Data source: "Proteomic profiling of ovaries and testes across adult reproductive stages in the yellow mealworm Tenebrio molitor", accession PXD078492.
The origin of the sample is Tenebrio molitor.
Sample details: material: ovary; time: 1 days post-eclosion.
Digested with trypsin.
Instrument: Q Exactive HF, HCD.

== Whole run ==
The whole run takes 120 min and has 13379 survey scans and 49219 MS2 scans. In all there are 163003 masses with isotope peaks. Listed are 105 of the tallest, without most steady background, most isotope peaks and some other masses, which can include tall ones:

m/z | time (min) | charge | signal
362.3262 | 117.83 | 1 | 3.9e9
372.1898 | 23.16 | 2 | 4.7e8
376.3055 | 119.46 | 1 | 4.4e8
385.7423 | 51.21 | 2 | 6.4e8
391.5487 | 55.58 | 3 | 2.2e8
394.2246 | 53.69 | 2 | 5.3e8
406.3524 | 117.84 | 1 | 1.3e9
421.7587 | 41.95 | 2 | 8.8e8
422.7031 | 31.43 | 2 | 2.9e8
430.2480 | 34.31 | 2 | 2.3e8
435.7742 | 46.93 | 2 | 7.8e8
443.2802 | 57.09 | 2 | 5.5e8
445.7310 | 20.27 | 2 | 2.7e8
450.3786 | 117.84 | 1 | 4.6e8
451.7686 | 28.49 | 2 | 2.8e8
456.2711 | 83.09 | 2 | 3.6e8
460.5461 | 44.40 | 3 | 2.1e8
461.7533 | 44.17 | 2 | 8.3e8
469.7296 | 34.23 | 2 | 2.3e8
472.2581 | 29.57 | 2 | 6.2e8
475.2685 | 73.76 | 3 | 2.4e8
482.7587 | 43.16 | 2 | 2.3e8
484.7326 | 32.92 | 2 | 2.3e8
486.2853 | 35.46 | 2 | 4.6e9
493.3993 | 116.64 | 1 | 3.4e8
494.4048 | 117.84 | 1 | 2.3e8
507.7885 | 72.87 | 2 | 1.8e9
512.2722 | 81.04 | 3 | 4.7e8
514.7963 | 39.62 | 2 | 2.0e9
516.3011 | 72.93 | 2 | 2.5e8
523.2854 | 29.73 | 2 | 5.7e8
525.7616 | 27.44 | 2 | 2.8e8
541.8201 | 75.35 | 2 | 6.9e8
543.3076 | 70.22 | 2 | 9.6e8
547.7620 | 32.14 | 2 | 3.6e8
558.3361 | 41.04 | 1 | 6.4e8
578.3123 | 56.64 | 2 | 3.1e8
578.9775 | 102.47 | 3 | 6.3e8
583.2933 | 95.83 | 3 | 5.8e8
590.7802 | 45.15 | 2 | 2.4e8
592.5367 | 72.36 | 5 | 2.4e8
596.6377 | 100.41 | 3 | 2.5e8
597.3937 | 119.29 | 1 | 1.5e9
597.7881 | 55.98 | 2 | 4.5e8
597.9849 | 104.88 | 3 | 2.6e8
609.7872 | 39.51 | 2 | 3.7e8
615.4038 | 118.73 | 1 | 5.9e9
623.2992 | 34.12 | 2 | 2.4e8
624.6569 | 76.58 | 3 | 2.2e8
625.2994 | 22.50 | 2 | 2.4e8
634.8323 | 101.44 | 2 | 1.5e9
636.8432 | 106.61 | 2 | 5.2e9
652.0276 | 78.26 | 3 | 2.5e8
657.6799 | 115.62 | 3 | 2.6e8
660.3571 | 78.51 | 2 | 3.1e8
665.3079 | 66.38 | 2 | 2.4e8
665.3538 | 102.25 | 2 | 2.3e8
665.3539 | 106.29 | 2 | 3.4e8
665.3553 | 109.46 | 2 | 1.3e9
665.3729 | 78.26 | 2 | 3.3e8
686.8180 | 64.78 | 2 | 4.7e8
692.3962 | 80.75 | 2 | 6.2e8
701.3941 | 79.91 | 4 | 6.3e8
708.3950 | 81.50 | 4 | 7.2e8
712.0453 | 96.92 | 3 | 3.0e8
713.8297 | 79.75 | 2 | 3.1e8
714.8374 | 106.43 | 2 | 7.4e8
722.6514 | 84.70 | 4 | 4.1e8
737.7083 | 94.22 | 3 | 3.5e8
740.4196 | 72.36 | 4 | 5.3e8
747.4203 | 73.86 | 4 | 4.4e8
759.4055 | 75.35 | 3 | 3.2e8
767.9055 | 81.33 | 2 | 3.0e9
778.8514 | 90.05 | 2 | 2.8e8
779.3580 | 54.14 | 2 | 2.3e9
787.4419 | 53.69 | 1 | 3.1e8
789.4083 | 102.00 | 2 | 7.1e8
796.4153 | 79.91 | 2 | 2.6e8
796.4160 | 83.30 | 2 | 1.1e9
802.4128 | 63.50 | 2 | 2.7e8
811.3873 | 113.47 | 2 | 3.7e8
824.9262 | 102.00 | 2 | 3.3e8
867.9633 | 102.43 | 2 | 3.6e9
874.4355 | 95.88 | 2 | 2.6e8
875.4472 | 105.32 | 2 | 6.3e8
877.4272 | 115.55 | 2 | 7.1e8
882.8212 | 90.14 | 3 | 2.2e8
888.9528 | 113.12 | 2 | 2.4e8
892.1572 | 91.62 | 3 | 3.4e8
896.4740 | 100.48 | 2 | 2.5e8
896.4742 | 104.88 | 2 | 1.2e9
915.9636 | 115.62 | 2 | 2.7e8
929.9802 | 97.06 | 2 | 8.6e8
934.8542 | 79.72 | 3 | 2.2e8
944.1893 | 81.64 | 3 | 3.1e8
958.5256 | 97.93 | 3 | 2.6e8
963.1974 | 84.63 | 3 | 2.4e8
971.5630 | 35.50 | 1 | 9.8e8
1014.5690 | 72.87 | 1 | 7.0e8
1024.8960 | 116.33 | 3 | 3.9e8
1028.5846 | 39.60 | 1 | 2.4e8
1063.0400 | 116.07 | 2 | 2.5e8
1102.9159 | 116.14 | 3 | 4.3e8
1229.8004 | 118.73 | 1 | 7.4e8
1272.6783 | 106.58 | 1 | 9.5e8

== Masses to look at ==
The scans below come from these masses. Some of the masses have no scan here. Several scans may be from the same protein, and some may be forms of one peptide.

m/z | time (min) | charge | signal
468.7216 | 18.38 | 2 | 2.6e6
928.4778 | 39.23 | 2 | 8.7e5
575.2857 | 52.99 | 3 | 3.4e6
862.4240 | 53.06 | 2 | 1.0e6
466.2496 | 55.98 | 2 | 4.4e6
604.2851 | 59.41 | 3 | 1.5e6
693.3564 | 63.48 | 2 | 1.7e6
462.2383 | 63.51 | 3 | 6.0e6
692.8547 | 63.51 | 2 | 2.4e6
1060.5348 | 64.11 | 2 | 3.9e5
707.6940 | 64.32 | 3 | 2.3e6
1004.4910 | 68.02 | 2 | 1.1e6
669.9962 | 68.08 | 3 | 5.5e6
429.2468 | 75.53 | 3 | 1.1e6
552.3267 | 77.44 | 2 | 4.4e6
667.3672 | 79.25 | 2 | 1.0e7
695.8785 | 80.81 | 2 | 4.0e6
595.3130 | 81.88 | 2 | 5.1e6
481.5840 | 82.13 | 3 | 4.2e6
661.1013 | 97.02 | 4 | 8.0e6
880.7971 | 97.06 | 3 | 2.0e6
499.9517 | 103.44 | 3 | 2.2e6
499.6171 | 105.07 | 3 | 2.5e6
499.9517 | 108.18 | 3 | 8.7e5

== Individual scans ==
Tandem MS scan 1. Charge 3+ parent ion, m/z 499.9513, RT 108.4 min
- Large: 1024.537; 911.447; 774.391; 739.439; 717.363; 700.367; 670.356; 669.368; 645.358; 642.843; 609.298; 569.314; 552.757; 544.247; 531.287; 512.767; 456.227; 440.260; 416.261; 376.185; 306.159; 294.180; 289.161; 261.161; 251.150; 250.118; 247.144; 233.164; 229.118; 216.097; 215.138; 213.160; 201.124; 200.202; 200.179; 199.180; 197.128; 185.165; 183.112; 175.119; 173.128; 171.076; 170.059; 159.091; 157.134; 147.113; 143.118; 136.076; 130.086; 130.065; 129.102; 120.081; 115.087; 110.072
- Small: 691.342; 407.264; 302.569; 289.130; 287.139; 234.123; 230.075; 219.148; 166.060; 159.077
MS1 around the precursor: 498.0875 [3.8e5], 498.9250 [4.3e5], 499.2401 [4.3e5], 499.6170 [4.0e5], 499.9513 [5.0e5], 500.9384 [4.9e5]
What each peak is: {"y1+ +K": 147.113, "y10+": 1024.537, "y10++": 512.767, "y11++ +I": 569.314, "y12++ +F": 642.843, "b2+ +LV": 213.160, "y1-H2O+": 129.102, "y1-NH3+": 130.086, "a2+": 185.165, "Imm-F": 120.081, "Imm-Y": 136.076}
Shortlist: {"LVFIYTSGTTGLPK picked at isotope +1": "25%", "anything else": "75%"}

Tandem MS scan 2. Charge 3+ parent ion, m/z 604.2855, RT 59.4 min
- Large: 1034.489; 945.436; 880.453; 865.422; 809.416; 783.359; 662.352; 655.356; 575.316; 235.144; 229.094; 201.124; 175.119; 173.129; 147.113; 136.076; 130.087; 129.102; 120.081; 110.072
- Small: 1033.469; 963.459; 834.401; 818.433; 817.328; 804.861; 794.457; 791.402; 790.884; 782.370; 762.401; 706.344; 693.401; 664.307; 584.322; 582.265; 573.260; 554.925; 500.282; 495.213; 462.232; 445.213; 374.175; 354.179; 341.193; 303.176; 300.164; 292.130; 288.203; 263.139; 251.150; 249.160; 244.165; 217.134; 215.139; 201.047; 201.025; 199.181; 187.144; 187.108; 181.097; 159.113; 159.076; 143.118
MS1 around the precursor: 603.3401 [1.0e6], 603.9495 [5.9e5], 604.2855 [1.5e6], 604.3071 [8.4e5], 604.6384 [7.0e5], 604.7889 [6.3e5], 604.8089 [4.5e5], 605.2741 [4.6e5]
What each peak is: {"y1+ +R": 175.119, "y4+ +AES": 462.232, "y5+ +L": 575.316, "y8+ +EQM": 963.459, "y9+ +A": 1034.489, "y14++": 804.861, "b2+ +TV": 201.124, "y8-H2O+": 945.436, "a2+": 173.129, "int. MLAE": 445.213}
Shortlist: {"TVSDDEKAEQMLAESR picked at isotope +2": "99%"}

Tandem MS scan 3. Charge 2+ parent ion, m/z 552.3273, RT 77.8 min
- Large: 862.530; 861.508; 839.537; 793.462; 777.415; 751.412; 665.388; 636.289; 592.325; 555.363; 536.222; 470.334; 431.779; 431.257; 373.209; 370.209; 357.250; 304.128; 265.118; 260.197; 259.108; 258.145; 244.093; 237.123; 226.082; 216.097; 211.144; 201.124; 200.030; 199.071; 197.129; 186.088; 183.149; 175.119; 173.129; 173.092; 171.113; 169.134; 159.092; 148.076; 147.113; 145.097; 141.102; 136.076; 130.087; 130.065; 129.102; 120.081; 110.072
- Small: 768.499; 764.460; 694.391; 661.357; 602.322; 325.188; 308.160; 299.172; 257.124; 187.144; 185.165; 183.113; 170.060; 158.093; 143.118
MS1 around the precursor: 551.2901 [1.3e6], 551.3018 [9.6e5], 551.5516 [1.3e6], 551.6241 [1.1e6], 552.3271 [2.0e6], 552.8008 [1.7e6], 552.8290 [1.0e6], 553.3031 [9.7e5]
What each peak is: {"y1+ +K": 147.113, "y2+ +L": 260.197, "y3+ +P": 357.250, "y4+ +L": 470.334, "y7+ +NAI": 768.499, "y8+ +A": 839.537, "b2+ +TY": 265.118, "y1-H2O+": 129.102, "y1-NH3+": 130.087, "a2+": 237.123, "a3+": 308.160, "int. ANA": 257.124, "int. NAI": 299.172, "int. ANAI": 370.209, "Imm-Y": 136.076}
Shortlist: {"TYANAILPLK": "99%"}

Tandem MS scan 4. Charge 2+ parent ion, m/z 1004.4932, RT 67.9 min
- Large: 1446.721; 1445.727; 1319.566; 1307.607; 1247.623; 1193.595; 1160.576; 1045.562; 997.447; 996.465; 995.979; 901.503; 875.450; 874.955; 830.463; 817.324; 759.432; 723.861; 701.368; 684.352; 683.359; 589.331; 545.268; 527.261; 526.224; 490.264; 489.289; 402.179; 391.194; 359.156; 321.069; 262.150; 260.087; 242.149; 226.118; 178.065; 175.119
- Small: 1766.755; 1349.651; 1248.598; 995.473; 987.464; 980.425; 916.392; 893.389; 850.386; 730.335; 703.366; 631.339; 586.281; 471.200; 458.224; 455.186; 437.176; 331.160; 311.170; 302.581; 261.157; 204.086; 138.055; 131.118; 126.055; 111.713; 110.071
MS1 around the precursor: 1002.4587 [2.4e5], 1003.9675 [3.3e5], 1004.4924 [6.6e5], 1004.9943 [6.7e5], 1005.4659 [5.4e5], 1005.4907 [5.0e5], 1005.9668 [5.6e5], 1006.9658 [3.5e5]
What each peak is: {"y1+ +R": 175.119, "y4+ +GTR": 489.289, "y6+ +PD": 701.368, "y16++": 874.955, "b3+ +SGD": 260.087, "b4+ +V": 359.156, "b5+ +V": 458.224, "b6+ +Q": 586.281, "b8+ +GS": 730.335, "b9+ +Y": 893.389, "b10+ +S": 980.425, "b13+ +LVD": 1307.607, "y6-H2O+": 683.359, "a4+": 331.160, "prec-H2O++": 995.473, "prec-NH3++": 995.979, "y16++ M+1": 875.450}
Shortlist: {"SGDVVQGSYSLVDPDGTRR": "99%"}
Further peaks fit a co-eluting peptide: LQC[Carbamidomethyl]C[Carbamidomethyl]PTSDGSAAAVVVSER, 2+, precursor 1003.97. Ions: b2+ 242.149, y3+ 391.194, b3+ 402.179, y4+ 490.264, y5+ 589.331, y7+ 759.432, y9+ 901.503, y11+ 1045.562, y13+ 1247.623, y15+ 1445.727

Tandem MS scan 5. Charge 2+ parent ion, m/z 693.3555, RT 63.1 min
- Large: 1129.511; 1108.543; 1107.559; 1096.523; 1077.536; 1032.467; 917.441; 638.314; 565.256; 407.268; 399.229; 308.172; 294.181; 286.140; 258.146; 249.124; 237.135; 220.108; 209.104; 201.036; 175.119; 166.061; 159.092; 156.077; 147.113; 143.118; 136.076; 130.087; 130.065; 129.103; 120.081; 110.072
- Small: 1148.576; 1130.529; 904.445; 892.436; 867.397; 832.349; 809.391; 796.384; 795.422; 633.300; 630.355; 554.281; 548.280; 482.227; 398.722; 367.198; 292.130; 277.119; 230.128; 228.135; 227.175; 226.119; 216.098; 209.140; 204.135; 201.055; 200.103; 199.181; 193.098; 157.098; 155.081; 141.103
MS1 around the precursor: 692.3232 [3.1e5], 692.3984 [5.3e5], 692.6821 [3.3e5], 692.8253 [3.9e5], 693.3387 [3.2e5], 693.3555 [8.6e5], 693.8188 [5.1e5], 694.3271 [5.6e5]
What each peak is: {"y1+ +H": 156.077, "y6+": 633.300, "y8+ +AY": 867.397, "y10+ +PL": 1077.536, "y11+ +A": 1148.576, "b2+ +VH": 237.135, "b3+ +A": 308.172, "a2+": 209.140, "Imm-H": 110.072, "Imm-Y": 136.076}
Shortlist: {"VHAPLAYSGGYLH picked at isotope +1": "75%", "anything else": "25%"}

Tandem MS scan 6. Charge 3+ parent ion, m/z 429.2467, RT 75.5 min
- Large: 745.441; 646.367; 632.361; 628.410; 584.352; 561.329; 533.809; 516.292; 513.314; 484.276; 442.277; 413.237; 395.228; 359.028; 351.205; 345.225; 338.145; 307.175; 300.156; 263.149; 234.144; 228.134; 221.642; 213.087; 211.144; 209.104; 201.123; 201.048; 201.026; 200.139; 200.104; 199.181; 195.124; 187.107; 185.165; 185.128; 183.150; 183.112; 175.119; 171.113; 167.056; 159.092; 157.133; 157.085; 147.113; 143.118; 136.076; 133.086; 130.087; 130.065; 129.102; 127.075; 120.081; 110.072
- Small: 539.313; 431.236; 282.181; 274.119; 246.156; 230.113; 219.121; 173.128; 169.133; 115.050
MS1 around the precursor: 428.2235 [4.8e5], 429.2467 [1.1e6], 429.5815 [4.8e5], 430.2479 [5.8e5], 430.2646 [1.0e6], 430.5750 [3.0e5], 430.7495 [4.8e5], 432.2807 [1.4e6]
What each peak is: {"y1+ +R": 175.119, "y2+ +A": 246.156, "y3+ +V": 345.225, "y4+ +P": 442.277, "y4++": 221.642, "y5+ +A": 513.314, "y6+ +A": 584.352, "b2+ +VA": 171.113, "b6+": 539.313, "a2+": 143.118, "int. PLA": 282.181, "Imm-Y": 136.076}
Shortlist: {"VASPLAYAAPVAR": "99%"}

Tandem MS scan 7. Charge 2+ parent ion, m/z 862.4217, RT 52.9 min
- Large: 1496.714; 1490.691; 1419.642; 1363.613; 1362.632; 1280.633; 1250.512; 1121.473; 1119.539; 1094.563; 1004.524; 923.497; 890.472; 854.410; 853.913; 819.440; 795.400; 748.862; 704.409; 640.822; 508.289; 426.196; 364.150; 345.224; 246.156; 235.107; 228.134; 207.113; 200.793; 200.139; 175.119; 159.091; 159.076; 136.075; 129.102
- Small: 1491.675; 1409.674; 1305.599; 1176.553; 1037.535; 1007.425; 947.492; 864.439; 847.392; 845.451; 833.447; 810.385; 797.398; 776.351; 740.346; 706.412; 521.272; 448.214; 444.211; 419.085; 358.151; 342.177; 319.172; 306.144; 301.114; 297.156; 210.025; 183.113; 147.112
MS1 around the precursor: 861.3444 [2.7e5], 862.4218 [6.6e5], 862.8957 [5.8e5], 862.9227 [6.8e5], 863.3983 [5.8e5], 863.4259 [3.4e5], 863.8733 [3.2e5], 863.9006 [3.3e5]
What each peak is: {"y1+ +R": 175.119, "y7+": 795.400, "y8+ +K": 923.497, "y9+ +N": 1037.535, "y10+ +G": 1094.563, "y11+ +W": 1280.633, "y11++": 640.822, "y12+ +E": 1409.674, "y13+ +S": 1496.714, "y13++": 748.862, "b2+ +NI": 228.134, "b4+ +SE": 444.211, "y13-NH3++": 740.346, "b3-H2O+": 297.156, "b4-H2O+": 426.196, "a2+": 200.139, "prec-NH3++": 853.913, "int. WGN": 358.151, "Imm-W": 159.091, "prec-NH3++ M+1": 854.410}
Shortlist: {"NISEWGNKPTSSTFR": "99%"}

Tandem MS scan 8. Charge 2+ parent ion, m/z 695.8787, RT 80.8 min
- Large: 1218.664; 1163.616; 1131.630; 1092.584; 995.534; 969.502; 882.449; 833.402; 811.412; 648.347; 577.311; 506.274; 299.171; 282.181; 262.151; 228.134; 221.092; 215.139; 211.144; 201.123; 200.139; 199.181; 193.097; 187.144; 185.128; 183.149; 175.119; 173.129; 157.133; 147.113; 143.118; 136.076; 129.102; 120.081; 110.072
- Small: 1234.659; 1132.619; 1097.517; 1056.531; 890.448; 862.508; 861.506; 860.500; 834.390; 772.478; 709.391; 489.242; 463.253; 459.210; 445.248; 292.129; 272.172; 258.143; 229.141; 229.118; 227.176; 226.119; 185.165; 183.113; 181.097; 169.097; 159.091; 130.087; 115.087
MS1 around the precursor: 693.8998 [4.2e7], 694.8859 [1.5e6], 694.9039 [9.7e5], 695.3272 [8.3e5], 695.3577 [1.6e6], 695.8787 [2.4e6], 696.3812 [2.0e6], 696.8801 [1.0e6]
What each peak is: {"y1+ +R": 175.119, "y4+ +PYA": 506.274, "y5+ +A": 577.311, "y6+ +A": 648.347, "y7+ +Y": 811.412, "y8+ +A": 882.449, "y9+ +L": 995.534, "y10+ +P": 1092.584, "y11+ +A": 1163.616, "y12+ +A": 1234.659, "b2+ +[Carbamidomethyl]-VA": 228.134, "b3+ +A": 299.171, "y4-NH3+": 489.242, "a1+": 129.102, "a2+": 200.139, "int. LA-CO": 157.133, "int. AP": 169.097, "int. PL-CO": 183.149, "int. LA": 185.128, "int. PL": 211.144, "int. APL": 282.181, "int. PLAY": 445.248, "Imm-Y": 136.076}
Shortlist: {"[Carbamidomethyl]-VAAPLAYAAPYAR": "85%", "anything else": "15%"}

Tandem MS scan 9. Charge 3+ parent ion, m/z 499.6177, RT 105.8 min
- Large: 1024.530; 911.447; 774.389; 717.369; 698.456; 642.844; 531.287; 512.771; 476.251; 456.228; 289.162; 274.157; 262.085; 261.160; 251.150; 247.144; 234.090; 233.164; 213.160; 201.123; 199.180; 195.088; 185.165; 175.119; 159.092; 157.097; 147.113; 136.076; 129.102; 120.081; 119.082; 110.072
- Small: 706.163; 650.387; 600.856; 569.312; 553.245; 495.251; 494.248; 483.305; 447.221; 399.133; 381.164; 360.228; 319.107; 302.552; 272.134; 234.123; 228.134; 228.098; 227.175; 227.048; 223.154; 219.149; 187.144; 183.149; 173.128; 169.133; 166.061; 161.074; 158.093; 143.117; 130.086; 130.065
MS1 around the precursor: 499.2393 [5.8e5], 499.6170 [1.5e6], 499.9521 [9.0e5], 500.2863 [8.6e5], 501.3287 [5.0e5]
What each peak is: -
Shortlist: no peptide assigned

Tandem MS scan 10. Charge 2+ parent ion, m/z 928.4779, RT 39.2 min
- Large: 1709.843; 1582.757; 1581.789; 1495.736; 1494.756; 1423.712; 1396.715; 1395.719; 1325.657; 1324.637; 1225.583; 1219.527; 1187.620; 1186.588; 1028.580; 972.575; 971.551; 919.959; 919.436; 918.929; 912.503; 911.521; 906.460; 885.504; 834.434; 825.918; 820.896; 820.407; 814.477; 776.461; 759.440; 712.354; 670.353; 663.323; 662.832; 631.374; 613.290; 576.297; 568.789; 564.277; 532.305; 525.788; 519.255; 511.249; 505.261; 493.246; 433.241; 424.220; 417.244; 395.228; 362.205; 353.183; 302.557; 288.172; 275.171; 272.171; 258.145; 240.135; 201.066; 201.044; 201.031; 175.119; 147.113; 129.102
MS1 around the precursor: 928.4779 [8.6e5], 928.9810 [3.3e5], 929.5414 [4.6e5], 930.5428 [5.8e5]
What each peak is: {"y1+ +K": 147.113, "y2+ +Q": 275.171, "y3+ +S": 362.205, "y4+ +A": 433.241, "y5+ +V": 532.305, "y6+ +V": 631.374, "y12+": 1186.588, "y16++": 834.434, "b6+": 670.353, "b12+": 1225.583, "b12++": 613.290, "b13+ +V": 1324.637, "b13++": 662.832, "b14+ +V": 1423.712, "b14++": 712.354, "b15+ +A": 1494.756, "b16+ +S": 1581.789, "b17+ +Q": 1709.843, "y1-H2O+": 129.102, "y13-NH3+": 1325.657, "y16-NH3++": 825.918, "a3+": 258.145, "a14+": 1395.719, "prec-NH3++": 919.959, "a14+ M+1": 1396.715}
Shortlist: {"TSPVERPTNAGDVVASQK": "90%"}

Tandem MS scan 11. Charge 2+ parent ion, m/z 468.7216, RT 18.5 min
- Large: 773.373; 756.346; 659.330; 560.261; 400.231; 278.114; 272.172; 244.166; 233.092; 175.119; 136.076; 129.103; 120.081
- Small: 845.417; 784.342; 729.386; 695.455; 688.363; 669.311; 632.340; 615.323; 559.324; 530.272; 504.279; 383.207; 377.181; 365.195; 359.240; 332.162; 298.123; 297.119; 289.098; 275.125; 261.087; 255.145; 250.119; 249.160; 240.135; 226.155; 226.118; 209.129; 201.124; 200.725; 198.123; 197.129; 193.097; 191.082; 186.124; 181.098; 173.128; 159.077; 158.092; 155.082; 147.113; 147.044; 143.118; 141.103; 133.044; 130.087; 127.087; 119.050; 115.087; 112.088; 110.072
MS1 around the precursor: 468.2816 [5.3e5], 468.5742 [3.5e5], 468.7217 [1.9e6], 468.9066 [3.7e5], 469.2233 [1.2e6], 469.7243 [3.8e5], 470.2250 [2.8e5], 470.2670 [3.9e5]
What each peak is: {"y1+ +R": 175.119, "y2+ +P": 272.172, "y3+ +Q": 400.231, "y4+ +C[Carbamidomethyl]": 560.261, "y5+ +V": 659.330, "y6+ +N": 773.373, "b2+ +YN": 278.114, "b3+ +V": 377.181, "y1-NH3+": 158.092, "y2-NH3+": 255.145, "y3-NH3+": 383.207, "y6-NH3+": 756.346, "b2-NH3+": 261.087, "a2+": 250.119, "int. QP-CO": 198.123, "int. QP": 226.118, "int. C[Carbamidomethyl]Q": 289.098, "Imm-R-NH3": 112.088, "Imm-C(cam)": 133.044, "Imm-Y": 136.076}
Shortlist: {"YNVC[Carbamidomethyl]QPR": "99%"}

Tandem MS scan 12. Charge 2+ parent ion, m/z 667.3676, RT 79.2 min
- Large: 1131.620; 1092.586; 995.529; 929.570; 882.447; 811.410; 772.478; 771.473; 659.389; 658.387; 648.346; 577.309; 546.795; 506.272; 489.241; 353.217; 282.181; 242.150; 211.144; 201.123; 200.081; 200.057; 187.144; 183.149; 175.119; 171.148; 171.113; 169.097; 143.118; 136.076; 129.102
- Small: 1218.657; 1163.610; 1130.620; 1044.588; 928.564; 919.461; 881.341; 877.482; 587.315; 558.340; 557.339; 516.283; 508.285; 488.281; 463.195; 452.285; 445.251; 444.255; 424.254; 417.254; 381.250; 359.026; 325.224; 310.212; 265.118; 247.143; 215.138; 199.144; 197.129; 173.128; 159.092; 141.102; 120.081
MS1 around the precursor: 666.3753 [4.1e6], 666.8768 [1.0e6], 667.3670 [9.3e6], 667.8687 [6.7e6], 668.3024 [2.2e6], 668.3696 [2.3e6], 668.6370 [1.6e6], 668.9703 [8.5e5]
Compared with scan 8, the neutral mass is about 57.02 Da lighter. Recurring here: scan 8's y4+, y5+, y6+, y7+, y8+, y9+, y10+ and y11+. Moved by the same mass: scan 8's b2+ to 171.113, b3+ to 242.150.
What each peak is: {"y1+ +R": 175.119, "y4+ +PYA": 506.272, "y5+ +A": 577.309, "y6+ +A": 648.346, "y7+ +Y": 811.410, "y8+ +A": 882.447, "y9+ +L": 995.529, "y10+ +P": 1092.586, "y10++": 546.795, "y11+ +A": 1163.610, "b2+ +VA": 171.113, "b3+ +A": 242.150, "b5+ +PL": 452.285, "y4-NH3+": 489.241, "a2+": 143.118, "int. AP-CO": 141.102, "int. AP": 169.097, "int. PL-CO": 183.149, "int. PL": 211.144, "int. APL": 282.181, "int. AAPL": 353.217, "int. PLAYA": 516.283, "int. PLAYAA": 587.315, "Imm-Y": 136.076}
Shortlist: {"VAAPLAYAAPYAR": "99%"}

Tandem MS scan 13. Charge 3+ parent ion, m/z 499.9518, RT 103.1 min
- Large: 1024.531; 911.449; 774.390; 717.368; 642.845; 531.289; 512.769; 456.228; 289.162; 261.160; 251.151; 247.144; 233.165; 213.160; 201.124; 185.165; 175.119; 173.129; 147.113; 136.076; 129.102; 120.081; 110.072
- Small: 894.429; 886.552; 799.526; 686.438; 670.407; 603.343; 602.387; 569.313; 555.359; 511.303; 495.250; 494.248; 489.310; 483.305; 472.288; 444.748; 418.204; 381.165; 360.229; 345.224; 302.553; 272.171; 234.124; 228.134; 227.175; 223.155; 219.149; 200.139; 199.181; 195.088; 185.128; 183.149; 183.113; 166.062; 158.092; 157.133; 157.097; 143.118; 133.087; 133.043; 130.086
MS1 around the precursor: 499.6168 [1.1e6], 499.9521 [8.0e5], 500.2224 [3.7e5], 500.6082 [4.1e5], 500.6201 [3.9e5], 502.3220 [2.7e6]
What each peak is: {"y1+ +K": 147.113, "y10+": 1024.531, "y10++": 512.769, "y11++ +I": 569.313, "y12++ +F": 642.845, "b2+ +LV": 213.160, "b3+ +F": 360.229, "y1-H2O+": 129.102, "y1-NH3+": 130.086, "a2+": 185.165, "Imm-F": 120.081, "Imm-Y": 136.076}
Shortlist: {"LVFIYTSGTTGLPK picked at isotope +1": "25%", "IVFQQQRPDLPR picked at isotope +1": "5%", "anything else": "70%"}
Different peptides fit this precursor.

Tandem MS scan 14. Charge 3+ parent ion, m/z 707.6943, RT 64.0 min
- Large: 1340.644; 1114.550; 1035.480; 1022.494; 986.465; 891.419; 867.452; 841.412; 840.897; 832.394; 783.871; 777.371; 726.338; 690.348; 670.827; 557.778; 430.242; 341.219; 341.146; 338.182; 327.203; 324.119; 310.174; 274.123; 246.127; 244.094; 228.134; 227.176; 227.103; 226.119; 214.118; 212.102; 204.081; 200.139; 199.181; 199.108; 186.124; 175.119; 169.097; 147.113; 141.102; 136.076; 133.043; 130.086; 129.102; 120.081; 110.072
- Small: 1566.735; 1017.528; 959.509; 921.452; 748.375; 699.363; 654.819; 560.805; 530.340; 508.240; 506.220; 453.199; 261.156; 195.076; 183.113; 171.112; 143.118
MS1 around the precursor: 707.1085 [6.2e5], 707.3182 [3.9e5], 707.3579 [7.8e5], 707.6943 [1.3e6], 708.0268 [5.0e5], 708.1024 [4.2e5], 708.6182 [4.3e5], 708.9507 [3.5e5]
What each peak is: {"y1+ +K": 147.113, "y2+ +N": 261.156, "y4+ +RI": 530.340, "y9+": 1114.550, "y9++": 557.778, "y11+ +PE": 1340.644, "y11++": 670.827, "y13+ +PE": 1566.735, "y13++": 783.871, "y14++ +N": 840.897, "b2+ +NV": 214.118, "b3+ +L": 327.203, "y1-H2O+": 129.102, "y1-NH3+": 130.086, "y12-H2O++": 726.338, "b3-NH3+": 310.174, "b16-H2O++": 921.452, "a2+": 186.124, "int. PE-CO": 199.108, "int. LI-CO": 199.181, "int. IN-CO": 200.139, "int. NP": 212.102, "int. PE": 227.103, "int. LI": 227.176, "int. IN": 228.134, "int. NE": 244.094, "int. NPE": 341.146, "int. LIN": 341.219, "int. PEPE": 453.199}
Shortlist: {"NVLINPEPEPNEEDRINK picked at isotope +1": "99%"}

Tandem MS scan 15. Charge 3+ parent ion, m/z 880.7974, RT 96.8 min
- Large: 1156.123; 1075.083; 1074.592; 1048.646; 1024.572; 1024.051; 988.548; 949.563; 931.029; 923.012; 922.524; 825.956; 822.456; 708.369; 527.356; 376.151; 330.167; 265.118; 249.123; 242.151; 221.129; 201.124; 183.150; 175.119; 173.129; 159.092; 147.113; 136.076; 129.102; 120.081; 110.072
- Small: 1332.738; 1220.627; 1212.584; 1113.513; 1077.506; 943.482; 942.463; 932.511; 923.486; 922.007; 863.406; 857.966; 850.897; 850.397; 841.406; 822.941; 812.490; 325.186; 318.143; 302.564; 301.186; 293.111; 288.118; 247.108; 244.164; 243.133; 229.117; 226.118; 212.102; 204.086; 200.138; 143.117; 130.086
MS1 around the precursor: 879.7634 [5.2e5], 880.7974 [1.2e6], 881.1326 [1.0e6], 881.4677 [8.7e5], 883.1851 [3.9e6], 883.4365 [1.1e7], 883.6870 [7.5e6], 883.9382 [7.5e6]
What each peak is: {"y1+ +K": 147.113, "y5+": 527.356, "y7+ +RE": 812.490, "y8+ +H": 949.563, "y9+ +V": 1048.646, "y15++": 825.956, "y17++ +PI": 931.029, "y18++ +D": 988.548, "y19++ +A": 1024.051, "y20++ +T": 1074.592, "y21++ +Y": 1156.123, "y22++ +E": 1220.627, "b2+ +TV": 201.124, "b3+ +E": 330.167, "y1-H2O+": 129.102, "y1-NH3+": 130.086, "y2-H2O+": 200.138, "y17-H2O++": 922.007, "y17-NH3++": 922.524, "a2+": 173.129, "int. VE": 229.117, "int. YT-H2O": 247.108, "int. YT": 265.118, "int. TAD": 288.118, "int. PIN": 325.186, "Imm-H": 110.072, "Imm-F": 120.081, "Imm-Y": 136.076}
Shortlist: {"TVEYTADPINGFNAVVHREPLVAK": "80%", "TVEYTADPLNGFNAVVHREPLVAK": "15%"}
Mass alone cannot separate the I and L versions.

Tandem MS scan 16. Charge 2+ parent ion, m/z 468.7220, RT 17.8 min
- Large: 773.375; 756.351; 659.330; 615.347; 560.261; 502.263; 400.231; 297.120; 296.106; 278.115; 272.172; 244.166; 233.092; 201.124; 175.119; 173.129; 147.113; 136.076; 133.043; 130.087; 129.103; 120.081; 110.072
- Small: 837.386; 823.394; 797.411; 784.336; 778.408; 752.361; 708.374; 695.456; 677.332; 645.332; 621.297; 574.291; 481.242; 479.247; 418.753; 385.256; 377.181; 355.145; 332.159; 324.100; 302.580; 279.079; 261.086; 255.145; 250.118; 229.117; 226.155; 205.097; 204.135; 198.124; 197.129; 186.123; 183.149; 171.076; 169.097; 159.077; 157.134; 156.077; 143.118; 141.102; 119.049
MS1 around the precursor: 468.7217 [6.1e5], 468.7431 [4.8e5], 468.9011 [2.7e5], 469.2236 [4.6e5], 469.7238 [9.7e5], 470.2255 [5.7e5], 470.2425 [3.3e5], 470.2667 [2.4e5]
The same precursor as scan 11. Shared peaks include scan 11's b2+, b3+, y1+, y2+, y3+, y4+, y5+ and y6+.
What each peak is: {"y1+ +R": 175.119, "y2+ +P": 272.172, "y3+ +Q": 400.231, "y4+ +C[Carbamidomethyl]": 560.261, "y5+ +V": 659.330, "y6+ +N": 773.375, "b2+ +YN": 278.115, "b3+ +V": 377.181, "y2-NH3+": 255.145, "y6-NH3+": 756.351, "b2-NH3+": 261.086, "a2+": 250.118, "Imm-C(cam)": 133.043, "Imm-Y": 136.076}
Shortlist: {"YNVC[Carbamidomethyl]QPR": "99%"}

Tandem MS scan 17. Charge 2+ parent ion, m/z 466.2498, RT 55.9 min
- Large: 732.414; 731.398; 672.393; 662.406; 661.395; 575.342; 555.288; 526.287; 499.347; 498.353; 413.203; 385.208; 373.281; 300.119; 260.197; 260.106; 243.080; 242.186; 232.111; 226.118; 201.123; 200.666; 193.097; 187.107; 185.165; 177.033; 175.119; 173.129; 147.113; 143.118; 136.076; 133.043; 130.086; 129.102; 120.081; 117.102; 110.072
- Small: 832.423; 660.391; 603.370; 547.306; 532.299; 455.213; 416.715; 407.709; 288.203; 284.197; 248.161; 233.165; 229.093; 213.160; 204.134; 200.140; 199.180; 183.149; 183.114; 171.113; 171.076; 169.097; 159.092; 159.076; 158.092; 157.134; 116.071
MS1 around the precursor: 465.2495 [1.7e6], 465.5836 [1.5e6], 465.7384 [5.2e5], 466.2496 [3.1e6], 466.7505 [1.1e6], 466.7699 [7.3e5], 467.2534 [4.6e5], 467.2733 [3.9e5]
What each peak is: {"y1+ +K": 147.113, "y2+ +L": 260.197, "y3+ +L": 373.281, "y5+ +SD": 575.342, "y6+ +P": 672.393, "y7+ +C[Carbamidomethyl]": 832.423, "y7++": 416.715, "b2+ +VC[Carbamidomethyl]": 260.106, "y1-H2O+": 129.102, "y1-NH3+": 130.086, "y2-H2O+": 242.186, "y7-H2O++": 407.709, "a2+": 232.111, "int. PSD": 300.119, "int. PSDL": 413.203, "int. PSDLL": 526.287, "Imm-C(cam)": 133.043}
Shortlist: {"VC[Carbamidomethyl]PSDLLK": "99%"}

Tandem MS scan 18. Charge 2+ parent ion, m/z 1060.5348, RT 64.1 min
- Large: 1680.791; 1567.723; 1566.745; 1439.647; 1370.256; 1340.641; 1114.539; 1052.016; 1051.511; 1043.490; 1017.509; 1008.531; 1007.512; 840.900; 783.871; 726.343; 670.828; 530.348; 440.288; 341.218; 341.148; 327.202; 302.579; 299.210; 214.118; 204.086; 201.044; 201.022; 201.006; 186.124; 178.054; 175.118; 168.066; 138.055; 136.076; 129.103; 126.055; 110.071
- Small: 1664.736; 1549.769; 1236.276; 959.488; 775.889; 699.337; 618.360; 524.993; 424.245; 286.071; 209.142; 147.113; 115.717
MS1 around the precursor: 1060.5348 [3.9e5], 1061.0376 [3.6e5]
What each peak is: {"y1+ +K": 147.113, "y4+ +RIN": 530.348, "y8+": 1017.509, "y9+ +P": 1114.539, "y11+ +PE": 1340.641, "y11++": 670.828, "y13+ +PE": 1566.745, "y13++": 783.871, "y14+ +N": 1680.791, "y14++": 840.900, "b2+ +NV": 214.118, "b3+ +L": 327.202, "b4+ +I": 440.288, "y1-H2O+": 129.103, "y12-H2O++": 726.343, "a2+": 186.124, "a3+": 299.210, "prec-H2O++": 1051.511, "prec-NH3++": 1052.016, "int. NPE": 341.148, "int. LIN": 341.218}
Shortlist: {"NVLINPEPEPNEEDRINK": "99%"}

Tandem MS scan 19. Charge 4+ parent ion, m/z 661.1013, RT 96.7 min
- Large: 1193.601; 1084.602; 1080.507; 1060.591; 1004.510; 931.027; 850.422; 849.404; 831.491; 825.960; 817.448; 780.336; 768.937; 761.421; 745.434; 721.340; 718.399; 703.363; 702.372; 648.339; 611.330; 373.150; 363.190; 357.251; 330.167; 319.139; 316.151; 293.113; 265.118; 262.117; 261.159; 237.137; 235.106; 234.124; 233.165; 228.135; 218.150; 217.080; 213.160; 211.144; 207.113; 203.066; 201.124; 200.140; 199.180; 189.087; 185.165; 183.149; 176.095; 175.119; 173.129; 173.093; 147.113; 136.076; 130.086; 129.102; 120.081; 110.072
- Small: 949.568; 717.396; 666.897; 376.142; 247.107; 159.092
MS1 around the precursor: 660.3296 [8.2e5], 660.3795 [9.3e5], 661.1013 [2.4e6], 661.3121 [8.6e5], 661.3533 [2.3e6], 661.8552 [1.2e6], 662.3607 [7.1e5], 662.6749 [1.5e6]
What each peak is: {"y1+ +K": 147.113, "y2+ +A": 218.150, "y8+": 949.568, "y12++": 666.897, "y14++ +GF": 768.937, "y15++ +N": 825.960, "y17++ +PI": 931.027, "b2+ +TV": 201.124, "b3+ +E": 330.167, "b7+": 780.336, "y1-H2O+": 129.102, "y1-NH3+": 130.086, "y2-H2O+": 200.140, "y15-NH3++": 817.448, "a2+": 173.129, "int. NGF": 319.139, "Imm-H": 110.072, "Imm-F": 120.081, "Imm-Y": 136.076}
Shortlist: {"TVEYTADPINGFNAVVHREPLVAK picked at isotope +1": "90%"}

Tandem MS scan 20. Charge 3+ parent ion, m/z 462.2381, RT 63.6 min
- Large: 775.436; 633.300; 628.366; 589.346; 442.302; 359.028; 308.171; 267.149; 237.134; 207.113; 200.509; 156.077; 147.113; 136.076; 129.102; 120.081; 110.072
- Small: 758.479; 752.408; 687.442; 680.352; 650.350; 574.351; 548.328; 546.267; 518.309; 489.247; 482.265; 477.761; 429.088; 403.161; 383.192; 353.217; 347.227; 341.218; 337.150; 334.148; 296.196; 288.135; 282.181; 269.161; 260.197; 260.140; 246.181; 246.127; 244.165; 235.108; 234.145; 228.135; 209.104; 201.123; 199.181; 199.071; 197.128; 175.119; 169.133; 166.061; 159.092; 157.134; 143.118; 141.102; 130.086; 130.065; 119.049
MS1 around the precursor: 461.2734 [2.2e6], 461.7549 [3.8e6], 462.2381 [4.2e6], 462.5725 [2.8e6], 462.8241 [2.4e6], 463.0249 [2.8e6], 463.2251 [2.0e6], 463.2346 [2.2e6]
What each peak is: {"y1+ +H": 156.077, "y2+ +L": 269.161, "y4+ +GY": 489.247, "y5+ +G": 546.267, "y6+ +S": 633.300, "b2+ +VH": 237.134, "b3+ +A": 308.171, "b5+ +PL": 518.309, "b6+ +A": 589.346, "b7+ +Y": 752.408, "int. APL": 282.181, "int. APLA": 353.217, "Imm-H": 110.072, "Imm-Y": 136.076}
Shortlist: {"VHAPLAYSGGYLH": "99%"}

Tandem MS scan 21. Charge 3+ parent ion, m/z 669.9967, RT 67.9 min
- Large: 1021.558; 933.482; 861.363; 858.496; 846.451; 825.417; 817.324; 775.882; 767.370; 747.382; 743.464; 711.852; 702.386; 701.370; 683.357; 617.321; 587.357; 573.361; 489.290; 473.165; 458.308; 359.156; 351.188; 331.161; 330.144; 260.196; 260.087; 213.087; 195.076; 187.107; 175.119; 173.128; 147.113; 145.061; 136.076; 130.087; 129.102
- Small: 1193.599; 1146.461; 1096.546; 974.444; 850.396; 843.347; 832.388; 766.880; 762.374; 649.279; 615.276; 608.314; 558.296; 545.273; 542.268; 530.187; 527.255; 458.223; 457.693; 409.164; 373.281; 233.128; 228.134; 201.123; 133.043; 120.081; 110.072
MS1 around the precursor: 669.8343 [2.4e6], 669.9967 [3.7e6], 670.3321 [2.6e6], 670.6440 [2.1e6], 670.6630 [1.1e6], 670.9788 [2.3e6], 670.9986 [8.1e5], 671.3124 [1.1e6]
The same neutral mass as scan 4, in a different charge state and at about the same time. The peaks in common include that scan's b3+, b4+, b5+, y1+, y4+ and y6+.
What each peak is: {"y1+ +R": 175.119, "y4+ +GTR": 489.290, "y6+ +PD": 701.370, "y6++": 351.188, "y10++": 558.296, "y13++ +GSY": 711.852, "y14++ +Q": 775.882, "y15++ +V": 825.417, "b2+ +SG": 145.061, "b3+ +D": 260.087, "b4+ +V": 359.156, "b5+ +V": 458.223, "y6-H2O+": 683.357, "y14-H2O++": 766.880, "y14-NH3++": 767.370, "a4+": 331.161, "int. PDGTR": 527.255, "Imm-Y": 136.076}
Shortlist: {"SGDVVQGSYSLVDPDGTRR": "99%"}
Further peaks fit a co-eluting peptide: RPSSNC[Carbamidomethyl]DPYSVC[Carbamidomethyl]EALVR, 3+, precursor 670.64. Ions: y4+ 458.308, b5+ 542.268, y6+ 747.382, b7+ 817.324, y7+ 846.451, y8+ 933.482, y9+ 1096.546, y10+ 1193.599

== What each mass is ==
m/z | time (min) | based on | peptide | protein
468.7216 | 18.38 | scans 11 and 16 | YNVC[Carbamidomethyl]QPR | Uncharacterized protein (A0A8J6H5U9)
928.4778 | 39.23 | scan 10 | TSPVERPTNAGDVVASQK | Uncharacterized protein (A0A8J6H5U9)
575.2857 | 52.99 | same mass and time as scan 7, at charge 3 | NISEWGNKPTSSTFR | Uncharacterized protein (A0A8J6H5U9)
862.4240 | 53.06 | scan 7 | NISEWGNKPTSSTFR | Uncharacterized protein (A0A8J6H5U9)
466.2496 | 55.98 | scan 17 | VC[Carbamidomethyl]PSDLLK | Uncharacterized protein (A0A8J6H5U9)
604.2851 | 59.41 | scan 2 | TVSDDEKAEQMLAESR picked at isotope +2 | Uncharacterized protein (A0A8J6H5U9)
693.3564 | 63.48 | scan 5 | VHAPLAYSGGYLH picked at isotope +1 (uncertain) | Larval cuticle protein A1A (P80681), if the peptide is right
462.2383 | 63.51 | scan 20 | VHAPLAYSGGYLH | Larval cuticle protein A1A (P80681)
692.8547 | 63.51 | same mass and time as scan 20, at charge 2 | VHAPLAYSGGYLH | Larval cuticle protein A1A (P80681)
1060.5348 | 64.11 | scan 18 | NVLINPEPEPNEEDRINK | Uncharacterized protein (A0A8J6H5U9)
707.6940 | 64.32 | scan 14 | NVLINPEPEPNEEDRINK picked at isotope +1 | Uncharacterized protein (A0A8J6H5U9)
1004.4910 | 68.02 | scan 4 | SGDVVQGSYSLVDPDGTRR | Larval cuticle protein A1A (P80681)
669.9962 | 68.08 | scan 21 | SGDVVQGSYSLVDPDGTRR | Larval cuticle protein A1A (P80681)
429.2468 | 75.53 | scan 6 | VASPLAYAAPVAR | Larval cuticle protein A1A (P80681)
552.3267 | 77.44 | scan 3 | TYANAILPLK | Uncharacterized protein (A0A8J6H5U9)
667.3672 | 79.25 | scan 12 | VAAPLAYAAPYAR | Larval cuticle protein A1A (P80681)
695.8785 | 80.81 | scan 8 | [Carbamidomethyl]-VAAPLAYAAPYAR | Larval cuticle protein A1A (P80681)
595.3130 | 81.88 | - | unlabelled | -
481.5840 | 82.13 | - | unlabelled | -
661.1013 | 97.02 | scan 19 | TVEYTADPINGFNAVVHREPLVAK picked at isotope +1 | Larval cuticle protein A1A (P80681)
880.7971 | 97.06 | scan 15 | TVEYTADPINGFNAVVHREPLVAK (I or L uncertain) | Larval cuticle protein A1A (P80681)
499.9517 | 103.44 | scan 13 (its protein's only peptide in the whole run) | LVFIYTSGTTGLPK picked at isotope +1 (only a guess) | Very long-chain fatty acid transport protein (A0A8J6HEB5), if the peptide is right (rests on one peptide)
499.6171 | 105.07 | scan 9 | unlabelled | -
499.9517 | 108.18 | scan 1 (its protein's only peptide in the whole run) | LVFIYTSGTTGLPK picked at isotope +1 (only a guess) | Very long-chain fatty acid transport protein (A0A8J6HEB5), if the peptide is right (rests on one peptide)

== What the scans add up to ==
- Scans 2, 3, 7, 10, 11, 14, 16, 17 and 18: 7 peptides of Uncharacterized protein (GEV33_010353, A0A8J6H5U9). These scans cover residues 563-587, 615-632, 647-656, 675-690, 694-708 and 1023-1030 of its 1060 residues.
- Scans 4, 6, 8, 12, 15, 19, 20 and 21: 5 peptides of Larval cuticle protein A1A (P80681). These scans cover residues 38-63, 109-151 and 162-174 of its 174 residues. Scan 5 may belong here too.